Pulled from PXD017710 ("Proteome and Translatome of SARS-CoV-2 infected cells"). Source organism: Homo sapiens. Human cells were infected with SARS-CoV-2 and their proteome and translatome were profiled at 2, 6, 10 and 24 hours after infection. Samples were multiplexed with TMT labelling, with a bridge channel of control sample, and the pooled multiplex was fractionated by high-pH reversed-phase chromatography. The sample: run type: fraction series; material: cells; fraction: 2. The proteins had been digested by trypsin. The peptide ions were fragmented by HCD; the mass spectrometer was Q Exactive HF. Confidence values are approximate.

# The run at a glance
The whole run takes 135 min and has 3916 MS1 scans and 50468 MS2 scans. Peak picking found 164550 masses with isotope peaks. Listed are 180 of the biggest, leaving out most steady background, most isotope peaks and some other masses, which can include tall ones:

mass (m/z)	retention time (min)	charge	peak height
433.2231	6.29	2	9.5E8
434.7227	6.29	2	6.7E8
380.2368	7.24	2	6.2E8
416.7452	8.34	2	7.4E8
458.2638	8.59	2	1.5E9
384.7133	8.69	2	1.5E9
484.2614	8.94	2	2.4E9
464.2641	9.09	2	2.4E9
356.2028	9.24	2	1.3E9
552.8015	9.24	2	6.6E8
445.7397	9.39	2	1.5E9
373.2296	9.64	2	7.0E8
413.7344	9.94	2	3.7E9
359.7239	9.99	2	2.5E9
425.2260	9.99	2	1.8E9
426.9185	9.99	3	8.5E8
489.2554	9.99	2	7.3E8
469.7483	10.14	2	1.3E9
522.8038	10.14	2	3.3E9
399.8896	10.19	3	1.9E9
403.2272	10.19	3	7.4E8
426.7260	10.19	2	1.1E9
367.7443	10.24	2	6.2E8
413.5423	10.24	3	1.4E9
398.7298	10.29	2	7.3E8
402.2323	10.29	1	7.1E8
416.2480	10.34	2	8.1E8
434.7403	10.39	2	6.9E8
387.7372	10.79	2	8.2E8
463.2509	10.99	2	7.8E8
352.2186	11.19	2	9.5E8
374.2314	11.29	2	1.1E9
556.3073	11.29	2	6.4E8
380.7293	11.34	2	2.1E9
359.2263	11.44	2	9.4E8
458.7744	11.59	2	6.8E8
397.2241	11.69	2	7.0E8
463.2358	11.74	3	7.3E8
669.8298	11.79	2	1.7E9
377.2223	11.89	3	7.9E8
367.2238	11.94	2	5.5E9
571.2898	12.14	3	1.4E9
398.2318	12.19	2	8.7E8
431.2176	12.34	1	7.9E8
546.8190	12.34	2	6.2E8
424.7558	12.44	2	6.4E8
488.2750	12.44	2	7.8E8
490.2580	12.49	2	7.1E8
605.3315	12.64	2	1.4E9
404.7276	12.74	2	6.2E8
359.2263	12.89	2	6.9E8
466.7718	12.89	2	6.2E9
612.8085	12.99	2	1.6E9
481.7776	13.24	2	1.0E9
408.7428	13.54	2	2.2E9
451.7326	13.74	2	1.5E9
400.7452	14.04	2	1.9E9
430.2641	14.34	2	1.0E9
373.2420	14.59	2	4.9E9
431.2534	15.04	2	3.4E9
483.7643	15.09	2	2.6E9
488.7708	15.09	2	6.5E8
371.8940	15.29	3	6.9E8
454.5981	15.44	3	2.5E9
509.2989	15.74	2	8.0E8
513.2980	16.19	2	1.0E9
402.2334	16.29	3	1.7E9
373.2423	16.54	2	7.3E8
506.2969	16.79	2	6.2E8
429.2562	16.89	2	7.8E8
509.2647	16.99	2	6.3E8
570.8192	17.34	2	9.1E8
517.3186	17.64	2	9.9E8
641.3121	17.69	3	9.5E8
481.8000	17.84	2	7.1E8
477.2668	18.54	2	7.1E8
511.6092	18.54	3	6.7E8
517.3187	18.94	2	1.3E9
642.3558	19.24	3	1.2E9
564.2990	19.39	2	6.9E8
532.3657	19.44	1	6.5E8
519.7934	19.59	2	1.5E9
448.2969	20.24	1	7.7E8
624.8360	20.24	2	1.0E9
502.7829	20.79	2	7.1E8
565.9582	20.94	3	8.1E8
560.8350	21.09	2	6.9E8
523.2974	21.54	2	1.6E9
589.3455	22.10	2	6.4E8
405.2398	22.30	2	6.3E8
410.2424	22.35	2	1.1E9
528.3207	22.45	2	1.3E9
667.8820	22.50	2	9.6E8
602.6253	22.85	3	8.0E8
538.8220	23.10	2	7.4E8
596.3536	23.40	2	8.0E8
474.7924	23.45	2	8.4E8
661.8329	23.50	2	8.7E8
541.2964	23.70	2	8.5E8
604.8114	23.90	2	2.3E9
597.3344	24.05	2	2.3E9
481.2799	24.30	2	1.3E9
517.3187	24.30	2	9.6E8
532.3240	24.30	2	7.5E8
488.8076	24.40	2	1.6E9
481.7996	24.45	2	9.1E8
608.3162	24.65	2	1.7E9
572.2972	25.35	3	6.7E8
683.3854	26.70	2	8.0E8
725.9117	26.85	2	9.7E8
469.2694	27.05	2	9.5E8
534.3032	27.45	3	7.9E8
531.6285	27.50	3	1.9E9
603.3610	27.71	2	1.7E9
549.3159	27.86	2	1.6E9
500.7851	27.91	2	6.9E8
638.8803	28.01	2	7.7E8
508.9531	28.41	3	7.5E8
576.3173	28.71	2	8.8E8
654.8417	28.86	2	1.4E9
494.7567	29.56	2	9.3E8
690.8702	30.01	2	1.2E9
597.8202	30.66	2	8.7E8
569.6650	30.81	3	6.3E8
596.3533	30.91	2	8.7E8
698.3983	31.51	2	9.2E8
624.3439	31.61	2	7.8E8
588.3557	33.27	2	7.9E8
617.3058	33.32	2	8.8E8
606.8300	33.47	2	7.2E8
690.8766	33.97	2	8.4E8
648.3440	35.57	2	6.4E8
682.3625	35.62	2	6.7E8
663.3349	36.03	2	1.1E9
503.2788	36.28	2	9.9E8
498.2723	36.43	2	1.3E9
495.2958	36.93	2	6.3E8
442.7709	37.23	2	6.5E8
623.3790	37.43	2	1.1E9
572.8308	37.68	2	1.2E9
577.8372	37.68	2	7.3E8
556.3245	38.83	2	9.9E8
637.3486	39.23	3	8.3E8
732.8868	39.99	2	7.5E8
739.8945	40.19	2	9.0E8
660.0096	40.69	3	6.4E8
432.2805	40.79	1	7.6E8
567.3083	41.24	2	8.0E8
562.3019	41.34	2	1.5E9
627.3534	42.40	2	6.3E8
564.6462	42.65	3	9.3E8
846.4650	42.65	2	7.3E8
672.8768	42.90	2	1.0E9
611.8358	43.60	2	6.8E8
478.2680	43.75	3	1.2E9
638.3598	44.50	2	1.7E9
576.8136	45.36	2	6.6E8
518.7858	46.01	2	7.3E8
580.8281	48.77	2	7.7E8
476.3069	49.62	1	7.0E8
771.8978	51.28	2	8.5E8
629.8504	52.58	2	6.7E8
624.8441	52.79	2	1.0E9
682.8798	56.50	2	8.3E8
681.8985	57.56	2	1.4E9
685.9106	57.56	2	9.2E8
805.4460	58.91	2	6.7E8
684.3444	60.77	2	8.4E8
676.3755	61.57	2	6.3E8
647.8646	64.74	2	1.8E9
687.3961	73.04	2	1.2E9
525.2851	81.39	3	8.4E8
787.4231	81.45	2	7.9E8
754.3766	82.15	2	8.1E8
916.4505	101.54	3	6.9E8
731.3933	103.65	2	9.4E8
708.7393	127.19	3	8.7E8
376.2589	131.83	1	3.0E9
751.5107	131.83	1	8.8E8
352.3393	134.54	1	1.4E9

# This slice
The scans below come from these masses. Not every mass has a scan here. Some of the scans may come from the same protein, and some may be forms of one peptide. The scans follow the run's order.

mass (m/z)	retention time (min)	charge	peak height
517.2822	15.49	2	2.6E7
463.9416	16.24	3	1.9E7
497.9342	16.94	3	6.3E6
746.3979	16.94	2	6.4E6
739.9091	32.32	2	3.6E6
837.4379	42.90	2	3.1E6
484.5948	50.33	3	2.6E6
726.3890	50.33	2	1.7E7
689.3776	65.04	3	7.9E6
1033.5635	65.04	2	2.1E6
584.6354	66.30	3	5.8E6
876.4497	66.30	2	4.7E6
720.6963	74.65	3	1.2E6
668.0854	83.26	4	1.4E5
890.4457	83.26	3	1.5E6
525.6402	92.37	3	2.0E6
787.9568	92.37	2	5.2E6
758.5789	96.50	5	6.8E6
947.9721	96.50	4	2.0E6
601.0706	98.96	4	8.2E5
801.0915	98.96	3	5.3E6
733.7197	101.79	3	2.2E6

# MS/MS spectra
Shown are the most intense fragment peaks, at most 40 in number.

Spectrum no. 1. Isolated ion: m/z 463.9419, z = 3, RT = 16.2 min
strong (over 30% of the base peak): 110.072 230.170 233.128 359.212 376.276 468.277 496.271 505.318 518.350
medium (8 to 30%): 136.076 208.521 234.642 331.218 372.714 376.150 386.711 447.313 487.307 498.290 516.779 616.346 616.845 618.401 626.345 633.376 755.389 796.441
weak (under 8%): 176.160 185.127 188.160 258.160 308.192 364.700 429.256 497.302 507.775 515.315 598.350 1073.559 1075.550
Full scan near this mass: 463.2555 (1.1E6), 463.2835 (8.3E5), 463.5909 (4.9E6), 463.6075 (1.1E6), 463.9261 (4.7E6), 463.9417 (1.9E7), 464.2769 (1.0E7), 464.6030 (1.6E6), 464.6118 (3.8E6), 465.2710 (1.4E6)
Fragment matches:
376.276  y1
505.318  y2
618.401  y3
359.212  b1
515.315  b2
258.160  b2²⁺
386.711  b4²⁺
507.775  b6²⁺
487.307  y2-H2O
497.302  b2-H2O
498.290  b2-NH3
626.345  b3-NH3
755.389  b4-NH3
331.218  a1
230.170  cleaved tag
Assignment: [TMT6plex]-ERQEIEK[TMT6plex] (confidence 0.60) / [TMT6plex]-ERQELEK[TMT6plex] (confidence 0.35)
The sequence fits with Ile and with Leu.
Protein: RNA-binding protein 25 (RBM25, P49756) (or a close relative)

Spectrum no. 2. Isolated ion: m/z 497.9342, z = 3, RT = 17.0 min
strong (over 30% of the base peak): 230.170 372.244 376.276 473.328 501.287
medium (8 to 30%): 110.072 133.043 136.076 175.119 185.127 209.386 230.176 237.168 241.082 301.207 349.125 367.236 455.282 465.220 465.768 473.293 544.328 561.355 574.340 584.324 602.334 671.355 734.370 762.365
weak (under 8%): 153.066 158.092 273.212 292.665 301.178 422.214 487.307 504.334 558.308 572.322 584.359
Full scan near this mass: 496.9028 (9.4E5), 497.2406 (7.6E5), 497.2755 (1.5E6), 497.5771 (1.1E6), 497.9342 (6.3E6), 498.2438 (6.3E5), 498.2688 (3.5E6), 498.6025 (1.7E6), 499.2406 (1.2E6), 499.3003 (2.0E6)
Fragment matches:
376.276  y1
473.328  y2
237.168  y2²⁺
301.207  b1
372.244  b2
501.287  b3
602.334  b4
762.365  b5
584.359  y3-H2O
584.324  b4-H2O
273.212  a1
473.293  a3
574.340  a4
734.370  a5
133.043  imm C(cam)
230.170  cleaved tag
Assignment: [TMT6plex]-AAETC[Carbamidomethyl]QEPK[TMT6plex] (confidence 0.99)
Protein: NADH dehydrogenase [ubiquinone] 1 alpha subcomplex assembly factor 4 (NDUFAF4, Q9P032)

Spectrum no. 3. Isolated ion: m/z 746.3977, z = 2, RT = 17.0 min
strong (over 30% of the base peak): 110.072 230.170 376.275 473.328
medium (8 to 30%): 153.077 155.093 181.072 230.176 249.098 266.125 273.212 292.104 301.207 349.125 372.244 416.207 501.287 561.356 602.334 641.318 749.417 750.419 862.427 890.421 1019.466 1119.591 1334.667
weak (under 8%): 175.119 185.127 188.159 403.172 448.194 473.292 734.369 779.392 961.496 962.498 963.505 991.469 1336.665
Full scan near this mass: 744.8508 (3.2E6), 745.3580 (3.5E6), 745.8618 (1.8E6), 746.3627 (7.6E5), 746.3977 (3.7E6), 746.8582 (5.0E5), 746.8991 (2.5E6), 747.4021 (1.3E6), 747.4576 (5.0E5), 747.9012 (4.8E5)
The same neutral mass as scan 2, at another charge and at about the same time. Shared peaks include scan 2's b1, b2, b3, b4, y1 and y2.
Fragment matches:
376.275  y1
473.328  y2
301.207  b1
372.244  b2
501.287  b3
602.334  b4
890.421  b6
1019.466  b7
273.212  a1
473.292  a3
862.427  a6
991.469  a7
230.170  cleaved tag
Assignment: [TMT6plex]-AAETC[Carbamidomethyl]QEPK[TMT6plex] (confidence 0.99)
Protein: NADH dehydrogenase [ubiquinone] 1 alpha subcomplex assembly factor 4 (NDUFAF4, Q9P032)

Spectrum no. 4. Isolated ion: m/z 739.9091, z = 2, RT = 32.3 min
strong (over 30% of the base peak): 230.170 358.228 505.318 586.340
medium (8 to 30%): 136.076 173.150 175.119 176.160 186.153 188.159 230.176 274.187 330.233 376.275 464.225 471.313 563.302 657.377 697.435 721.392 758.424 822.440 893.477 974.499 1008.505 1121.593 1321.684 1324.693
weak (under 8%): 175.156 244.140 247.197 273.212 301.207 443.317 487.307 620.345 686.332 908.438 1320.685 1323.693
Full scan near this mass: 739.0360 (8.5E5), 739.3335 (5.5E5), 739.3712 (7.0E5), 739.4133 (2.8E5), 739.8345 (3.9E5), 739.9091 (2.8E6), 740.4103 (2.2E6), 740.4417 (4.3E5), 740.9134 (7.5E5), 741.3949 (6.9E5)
Fragment matches:
376.275  y1
505.318  y2
620.345  y3
721.392  y4
822.440  y5
893.477  y6
1008.505  y7
1121.593  y8
358.228  b1
471.313  b2
586.340  b3
657.377  b4
758.424  b5
974.499  b7
487.307  y2-H2O
330.233  a1
443.317  a2
230.170  cleaved tag
Assignment: [TMT6plex]-QLDATTDEK[TMT6plex] (confidence 0.99)
Protein: GRIP and coiled-coil domain-containing protein 2 (GCC2, Q8IWJ2)

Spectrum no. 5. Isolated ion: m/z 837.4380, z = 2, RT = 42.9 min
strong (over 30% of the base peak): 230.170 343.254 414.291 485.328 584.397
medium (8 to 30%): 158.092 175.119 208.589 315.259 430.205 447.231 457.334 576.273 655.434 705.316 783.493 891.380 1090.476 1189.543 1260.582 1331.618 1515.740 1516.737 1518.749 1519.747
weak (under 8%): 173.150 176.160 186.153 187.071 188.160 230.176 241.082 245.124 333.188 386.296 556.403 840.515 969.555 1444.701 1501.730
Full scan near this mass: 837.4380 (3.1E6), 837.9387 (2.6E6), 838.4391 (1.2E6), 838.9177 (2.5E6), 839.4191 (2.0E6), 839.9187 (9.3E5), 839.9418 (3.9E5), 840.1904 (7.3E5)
Fragment matches:
175.119  y1
333.188  y3
447.231  y4
576.273  y5
705.316  y6
891.380  y8
1090.476  y10
1189.543  y11
1260.582  y12
1331.618  y13
343.254  b1
414.291  b2
485.328  b3
584.397  b4
655.434  b5
783.493  b6
840.515  b7
969.555  b8
158.092  y1-NH3
245.124  y2-NH3
430.205  y4-NH3
315.259  a1
386.296  a2
457.334  a3
556.403  a4
187.071  int. GE
230.170  cleaved tag
Assignment: [TMT6plex]-LAAVAQGEEENASR (confidence 0.99)
Protein: GRIP and coiled-coil domain-containing protein 2 (GCC2, Q8IWJ2)

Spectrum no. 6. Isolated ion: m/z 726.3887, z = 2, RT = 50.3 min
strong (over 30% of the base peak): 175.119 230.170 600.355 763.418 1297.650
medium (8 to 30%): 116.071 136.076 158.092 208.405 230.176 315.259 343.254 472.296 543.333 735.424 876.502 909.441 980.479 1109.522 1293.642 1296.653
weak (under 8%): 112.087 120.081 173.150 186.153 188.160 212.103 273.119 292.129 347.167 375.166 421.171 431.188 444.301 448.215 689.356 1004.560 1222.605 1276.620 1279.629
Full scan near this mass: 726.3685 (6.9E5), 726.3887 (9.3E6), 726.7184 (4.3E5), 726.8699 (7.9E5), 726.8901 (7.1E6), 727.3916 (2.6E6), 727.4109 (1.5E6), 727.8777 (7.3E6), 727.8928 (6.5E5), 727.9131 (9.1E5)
Fragment matches:
175.119  y1
347.167  y3
448.215  y4
689.356  y6
909.441  y8
980.479  y9
1109.522  y10
343.254  b1
472.296  b2
543.333  b3
600.355  b4
763.418  b5
876.502  b6
1004.560  b7
158.092  y1-NH3
273.119  y2-NH3
431.188  y4-NH3
315.259  a1
444.301  a2
735.424  a5
292.129  int. AGY
421.171  int. EAGY
112.087  imm R-NH3
136.076  imm Y
230.170  cleaved tag
Assignment: [TMT6plex]-IEAGYIQTGDR (confidence 0.99)
Protein: HBS1-like protein (HBS1L, Q9Y450)

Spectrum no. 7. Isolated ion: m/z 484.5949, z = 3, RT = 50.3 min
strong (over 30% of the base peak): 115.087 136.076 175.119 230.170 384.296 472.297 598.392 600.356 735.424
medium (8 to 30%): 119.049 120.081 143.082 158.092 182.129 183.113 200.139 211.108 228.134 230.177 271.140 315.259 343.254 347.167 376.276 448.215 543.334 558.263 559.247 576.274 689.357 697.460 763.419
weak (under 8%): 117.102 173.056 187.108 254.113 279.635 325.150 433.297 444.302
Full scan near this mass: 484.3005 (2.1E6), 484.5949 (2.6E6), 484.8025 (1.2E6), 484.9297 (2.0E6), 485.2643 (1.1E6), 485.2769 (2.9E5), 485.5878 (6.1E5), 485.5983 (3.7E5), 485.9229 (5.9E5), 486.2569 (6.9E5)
The same neutral mass as scan 6, at another charge and at about the same time. The peaks in common include that scan's b2, b3, b4, b5, y1, y3, y4 and y6.
Fragment matches:
175.119  y1
347.167  y3
448.215  y4
576.274  y5
689.357  y6
343.254  b1
472.297  b2
543.334  b3
600.356  b4
763.419  b5
158.092  y1-NH3
558.263  y5-H2O
559.247  y5-NH3
279.635  y5-H2O²⁺
315.259  a1
444.302  a2
735.424  a5
173.056  int. GD
136.076  imm Y
230.170  cleaved tag
Assignment: [TMT6plex]-IEAGYIQTGDR (confidence 0.99)
Protein: HBS1-like protein (HBS1L, Q9Y450)

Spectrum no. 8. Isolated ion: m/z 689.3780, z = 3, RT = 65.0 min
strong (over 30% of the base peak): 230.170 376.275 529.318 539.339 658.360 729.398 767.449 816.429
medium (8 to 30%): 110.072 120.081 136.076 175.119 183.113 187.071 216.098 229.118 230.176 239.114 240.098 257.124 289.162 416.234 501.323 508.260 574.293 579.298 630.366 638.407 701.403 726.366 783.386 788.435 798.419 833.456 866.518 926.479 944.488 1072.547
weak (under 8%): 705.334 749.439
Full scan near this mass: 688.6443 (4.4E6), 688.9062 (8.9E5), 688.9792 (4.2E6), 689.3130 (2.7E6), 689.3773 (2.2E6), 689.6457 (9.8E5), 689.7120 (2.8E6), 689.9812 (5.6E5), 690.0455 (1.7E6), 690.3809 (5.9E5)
Fragment matches:
376.275  y1
539.339  y2
638.407  y3
767.449  y4
866.518  y5
416.234  b2
529.318  b3
658.360  b4
729.398  b5
816.429  b6
944.488  b7
1072.547  b8
749.439  y4-H2O
798.419  b6-H2O
926.479  b7-H2O
501.323  a3
630.366  a4
701.403  a5
788.435  a6
216.098  int. SQ
229.118  int. VE
257.124  int. QQ
136.076  imm Y
230.170  cleaved tag
Assignment: [TMT6plex]-GELEASQQQVEVYK[TMT6plex] (confidence 0.99)
Protein: GRIP and coiled-coil domain-containing protein 2 (GCC2, Q8IWJ2)
Looks chimeric with: [TMT6plex]-YDAFGEDSSSAMGVENR/3 at m/z 688.64, with y1 175.119, y2 289.162, b2 508.260, y5 574.293, b3 579.298, y6 705.334, b4 726.366, b5 783.386

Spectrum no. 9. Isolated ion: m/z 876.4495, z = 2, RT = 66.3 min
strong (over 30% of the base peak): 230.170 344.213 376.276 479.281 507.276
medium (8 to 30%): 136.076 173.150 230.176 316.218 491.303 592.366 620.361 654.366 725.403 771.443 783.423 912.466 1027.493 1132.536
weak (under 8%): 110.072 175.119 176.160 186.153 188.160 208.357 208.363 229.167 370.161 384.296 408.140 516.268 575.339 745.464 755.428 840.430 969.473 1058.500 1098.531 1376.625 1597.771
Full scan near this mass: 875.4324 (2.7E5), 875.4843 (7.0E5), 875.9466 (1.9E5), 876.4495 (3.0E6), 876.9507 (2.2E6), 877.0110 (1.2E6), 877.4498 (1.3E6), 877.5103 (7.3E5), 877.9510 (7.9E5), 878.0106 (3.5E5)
Fragment matches:
376.276  y1
491.303  y2
654.366  y3
725.403  y4
840.430  y5
969.473  y6
1132.536  y7
344.213  b1
507.276  b2
620.361  b3
783.423  b4
912.466  b5
1027.493  b6
1098.531  b7
1376.625  b9
316.218  a1
479.281  a2
592.366  a3
755.428  a4
408.140  int. YED
136.076  imm Y
230.170  cleaved tag
Assignment: [TMT6plex]-NYIYEDAYDK[TMT6plex] (confidence 0.99)
Protein: Ubiquitin-protein ligase E3C (UBE3C, Q15386)

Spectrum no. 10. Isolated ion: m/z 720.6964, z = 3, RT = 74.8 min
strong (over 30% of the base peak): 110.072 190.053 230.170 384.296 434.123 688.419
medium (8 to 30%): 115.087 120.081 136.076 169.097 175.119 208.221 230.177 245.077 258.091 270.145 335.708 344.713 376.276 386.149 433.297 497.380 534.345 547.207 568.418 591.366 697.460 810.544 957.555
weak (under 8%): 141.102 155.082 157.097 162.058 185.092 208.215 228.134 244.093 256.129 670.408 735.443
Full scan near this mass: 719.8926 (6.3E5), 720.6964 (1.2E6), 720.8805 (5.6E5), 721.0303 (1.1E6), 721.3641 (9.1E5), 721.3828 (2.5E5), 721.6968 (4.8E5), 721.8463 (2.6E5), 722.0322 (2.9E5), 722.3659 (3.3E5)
Fragment matches:
376.276  y1
433.297  y2
534.345  y3
591.366  y4
688.419  y5
344.713  y5²⁺
957.555  y8
190.053  b1
434.123  b3
547.207  b4
670.408  y5-H2O
335.708  y5-H2O²⁺
162.058  a1
141.102  int. PA-CO
155.082  int. PG
157.097  int. GV
169.097  int. PA
185.092  int. SP
228.134  int. VQ
244.093  int. QD
245.077  int. ED
256.129  int. ASP
270.145  int. PAT
230.170  cleaved tag
Assignment: [Acetyl]-M[Oxidation]EDLVQDGVASPATPGTGK[TMT6plex] (confidence 0.99)
Protein: GRIP and coiled-coil domain-containing protein 2 (GCC2, Q8IWJ2)

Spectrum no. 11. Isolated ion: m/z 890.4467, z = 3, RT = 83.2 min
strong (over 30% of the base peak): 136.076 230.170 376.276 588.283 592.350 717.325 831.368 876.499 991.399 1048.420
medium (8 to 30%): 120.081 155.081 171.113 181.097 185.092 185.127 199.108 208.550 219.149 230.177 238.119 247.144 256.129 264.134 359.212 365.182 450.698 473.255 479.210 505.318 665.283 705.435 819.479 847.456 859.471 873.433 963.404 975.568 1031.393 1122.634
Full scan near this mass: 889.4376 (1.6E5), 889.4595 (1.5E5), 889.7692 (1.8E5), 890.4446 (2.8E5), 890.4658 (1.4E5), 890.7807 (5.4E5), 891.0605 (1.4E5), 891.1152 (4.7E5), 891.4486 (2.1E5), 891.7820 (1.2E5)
Fragment matches:
376.276  y1
505.318  y2
592.350  y3
705.435  y4
819.479  y5
876.499  y6
975.568  y7
1122.634  y8
359.212  b1
473.255  b2
588.283  b3
717.325  b4
831.368  b5
991.399  b6
1048.420  b7
859.471  y6-NH3
1031.393  b7-NH3
963.404  a6
155.081  int. GP
171.113  int. PT-CO
181.097  int. PT-H2O
199.108  int. PT
219.149  int. VF-CO
238.119  int. GPT-H2O
247.144  int. VF
256.129  int. GPT
120.081  imm F
230.170  cleaved tag
Assignment: [TMT6plex]-ENDENC[Carbamidomethyl]GPTTTVFVGNISEK[TMT6plex] (confidence 0.99)
Protein: RNA-binding protein 25 (RBM25, P49756)

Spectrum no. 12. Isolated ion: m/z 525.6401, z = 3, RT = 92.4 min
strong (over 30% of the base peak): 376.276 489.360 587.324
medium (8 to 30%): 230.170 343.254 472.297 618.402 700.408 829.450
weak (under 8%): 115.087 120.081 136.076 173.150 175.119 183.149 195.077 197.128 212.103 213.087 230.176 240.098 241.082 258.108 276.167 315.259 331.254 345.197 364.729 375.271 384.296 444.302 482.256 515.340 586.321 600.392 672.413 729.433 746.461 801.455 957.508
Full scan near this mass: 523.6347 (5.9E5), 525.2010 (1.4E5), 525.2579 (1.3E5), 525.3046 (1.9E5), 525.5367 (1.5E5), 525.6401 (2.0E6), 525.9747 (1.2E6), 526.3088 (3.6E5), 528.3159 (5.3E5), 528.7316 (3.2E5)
Fragment matches:
376.276  y1
489.360  y2
618.402  y3
746.461  y4
343.254  b1
472.297  b2
587.324  b3
700.408  b4
829.450  b5
957.508  b6
600.392  y3-H2O
729.433  y4-NH3
364.729  y4-H2O²⁺
315.259  a1
444.302  a2
672.413  a4
801.455  a5
240.098  int. EQ-H2O
258.108  int. EQ
230.170  cleaved tag
Assignment: [TMT6plex]-IEDLEQEIK[TMT6plex] (confidence 0.99)
Protein: GRIP and coiled-coil domain-containing protein 2 (GCC2, Q8IWJ2)

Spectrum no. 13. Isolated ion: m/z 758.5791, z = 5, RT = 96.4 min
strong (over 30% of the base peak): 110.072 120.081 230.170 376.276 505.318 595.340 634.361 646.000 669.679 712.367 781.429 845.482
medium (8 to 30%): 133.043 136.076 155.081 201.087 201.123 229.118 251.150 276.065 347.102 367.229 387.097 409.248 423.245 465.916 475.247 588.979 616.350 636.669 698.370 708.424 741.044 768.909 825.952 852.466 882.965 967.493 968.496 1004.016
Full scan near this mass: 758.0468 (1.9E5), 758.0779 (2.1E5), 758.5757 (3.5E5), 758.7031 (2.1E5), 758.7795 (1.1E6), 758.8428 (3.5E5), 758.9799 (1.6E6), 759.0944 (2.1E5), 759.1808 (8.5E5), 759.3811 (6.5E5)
Fragment matches:
376.276  y1
505.318  y2
634.361  y3
781.429  y4
852.466  y5
967.493  y6
367.229  b1
595.340  b3
708.424  b4
845.482  b5
423.245  b5²⁺
712.367  b10²⁺
475.247  b10³⁺
768.909  b11²⁺
882.965  b13²⁺
588.979  b13³⁺
968.496  b15²⁺
646.000  b15³⁺
1004.016  b16²⁺
669.679  b16³⁺
741.044  b18³⁺
616.350  y3-H2O
201.087  int. AE
201.123  int. ID-CO
229.118  int. ID
251.150  int. IH
276.065  int. C[Carbamidomethyl]D
347.102  int. C[Carbamidomethyl]DA
110.072  imm H
120.081  imm F
133.043  imm C(cam)
230.170  cleaved tag
Assignment: [TMT6plex]-HIDIHPENTHILDGNAVDLQAEC[Carbamidomethyl]DAFEEK[TMT6plex] (confidence 0.99)
Protein: Glucosamine-6-phosphate deaminase 1 (GNPDA1, P46926)

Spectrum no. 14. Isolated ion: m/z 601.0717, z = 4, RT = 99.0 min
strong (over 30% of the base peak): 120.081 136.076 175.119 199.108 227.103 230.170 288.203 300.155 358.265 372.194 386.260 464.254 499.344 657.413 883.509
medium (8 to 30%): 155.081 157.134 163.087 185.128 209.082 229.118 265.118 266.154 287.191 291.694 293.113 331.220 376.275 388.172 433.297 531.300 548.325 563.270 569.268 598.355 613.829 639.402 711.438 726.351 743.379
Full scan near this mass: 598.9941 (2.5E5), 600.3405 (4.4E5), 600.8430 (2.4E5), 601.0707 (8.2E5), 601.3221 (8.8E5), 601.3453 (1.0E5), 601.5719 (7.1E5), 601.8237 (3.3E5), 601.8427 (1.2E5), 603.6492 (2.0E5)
Fragment matches:
175.119  y1
331.220  y2
531.300  y4
266.154  y4²⁺
743.379  y6
372.194  y6²⁺
464.254  y8²⁺
613.829  y11²⁺
287.191  b1
386.260  b2
499.344  b3
657.413  b5
883.509  b7
726.351  y6-NH3
639.402  b5-H2O
358.265  a2
155.081  int. GP
157.134  int. AL-CO
185.128  int. AL
199.108  int. PE-CO
227.103  int. PE
229.118  int. LD
265.118  int. EY-CO
293.113  int. EY
300.155  int. ALD
569.268  int. PDAER
136.076  imm Y
230.170  cleaved tag
Assignment: [TMT6plex]-GVLTGPEYEALDALPDAERR (confidence 0.99)
Protein: Nucleolar protein 3 (NOL3, O60936)

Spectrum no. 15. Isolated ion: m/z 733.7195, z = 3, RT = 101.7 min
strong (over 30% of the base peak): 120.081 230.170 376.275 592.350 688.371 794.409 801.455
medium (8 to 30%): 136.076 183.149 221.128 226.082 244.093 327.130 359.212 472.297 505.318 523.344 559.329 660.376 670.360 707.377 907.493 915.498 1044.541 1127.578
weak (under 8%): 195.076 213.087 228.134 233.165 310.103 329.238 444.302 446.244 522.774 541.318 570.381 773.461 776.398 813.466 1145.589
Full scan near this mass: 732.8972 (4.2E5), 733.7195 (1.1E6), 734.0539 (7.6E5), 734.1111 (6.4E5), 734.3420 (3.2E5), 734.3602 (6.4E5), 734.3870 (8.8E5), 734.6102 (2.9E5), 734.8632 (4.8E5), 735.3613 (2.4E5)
Fragment matches:
376.275  y1
505.318  y2
592.350  y3
707.377  y4
794.409  y5
907.493  y6
359.212  b1
472.297  b2
559.329  b3
688.371  b4
801.455  b5
915.498  b6
1044.541  b7
1145.589  b8
776.398  y5-H2O
541.318  b3-H2O
670.360  b4-H2O
1127.578  b8-H2O
444.302  a2
660.376  a4
773.461  a5
226.082  int. NE-H2O
228.134  int. LN
244.093  int. NE
120.081  imm F
230.170  cleaved tag
Assignment: [TMT6plex]-EISELNETFLSDSEK[TMT6plex] (confidence 0.99)
Protein: GRIP and coiled-coil domain-containing protein 2 (GCC2, Q8IWJ2)

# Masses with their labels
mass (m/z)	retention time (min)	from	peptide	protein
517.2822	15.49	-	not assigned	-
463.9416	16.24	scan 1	[TMT6plex]-ERQEIEK[TMT6plex] (I or L uncertain)	RBM25 (or a close relative)
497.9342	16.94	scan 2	[TMT6plex]-AAETC[Carbamidomethyl]QEPK[TMT6plex]	NDUFAF4
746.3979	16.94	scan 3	[TMT6plex]-AAETC[Carbamidomethyl]QEPK[TMT6plex]	NDUFAF4
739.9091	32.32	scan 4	[TMT6plex]-QLDATTDEK[TMT6plex]	GCC2
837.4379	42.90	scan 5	[TMT6plex]-LAAVAQGEEENASR	GCC2
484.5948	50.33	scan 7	[TMT6plex]-IEAGYIQTGDR	HBS1L
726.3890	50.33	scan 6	[TMT6plex]-IEAGYIQTGDR	HBS1L
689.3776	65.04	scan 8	[TMT6plex]-GELEASQQQVEVYK[TMT6plex]	GCC2
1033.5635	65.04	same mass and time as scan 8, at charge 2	[TMT6plex]-GELEASQQQVEVYK[TMT6plex]	GCC2
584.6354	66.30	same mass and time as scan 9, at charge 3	[TMT6plex]-NYIYEDAYDK[TMT6plex]	UBE3C
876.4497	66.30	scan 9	[TMT6plex]-NYIYEDAYDK[TMT6plex]	UBE3C
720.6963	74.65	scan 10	[Acetyl]-M[Oxidation]EDLVQDGVASPATPGTGK[TMT6plex]	GCC2
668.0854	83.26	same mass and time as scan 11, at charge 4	[TMT6plex]-ENDENC[Carbamidomethyl]GPTTTVFVGNISEK[TMT6plex]	RBM25
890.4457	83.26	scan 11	[TMT6plex]-ENDENC[Carbamidomethyl]GPTTTVFVGNISEK[TMT6plex]	RBM25
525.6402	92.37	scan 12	[TMT6plex]-IEDLEQEIK[TMT6plex]	GCC2
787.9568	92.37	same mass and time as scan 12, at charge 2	[TMT6plex]-IEDLEQEIK[TMT6plex]	GCC2
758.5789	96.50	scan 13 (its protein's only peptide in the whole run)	[TMT6plex]-HIDIHPENTHILDGNAVDLQAEC[Carbamidomethyl]DAFEEK[TMT6plex]	GNPDA1 (rests on one peptide)
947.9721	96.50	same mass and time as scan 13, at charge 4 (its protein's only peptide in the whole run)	[TMT6plex]-HIDIHPENTHILDGNAVDLQAEC[Carbamidomethyl]DAFEEK[TMT6plex]	GNPDA1 (rests on one peptide)
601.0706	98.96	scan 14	[TMT6plex]-GVLTGPEYEALDALPDAERR	NOL3
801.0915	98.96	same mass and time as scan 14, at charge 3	[TMT6plex]-GVLTGPEYEALDALPDAERR	NOL3
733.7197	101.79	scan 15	[TMT6plex]-EISELNETFLSDSEK[TMT6plex]	GCC2

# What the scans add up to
- Scans 1 and 11: 2 peptides of RNA-binding protein 25 (RBM25, P49756). These scans cover residues 78-97 and 301-307 of its 843 residues. 1 of the peptides could also come from a close relative.
- Scans 4, 5, 8, 10, 12 and 15: 6 peptides of GRIP and coiled-coil domain-containing protein 2 (GCC2, Q8IWJ2). These scans cover residues 1-19, 204-212, 436-450, 1183-1191, 1251-1264 and 1656-1669 of its 1684 residues.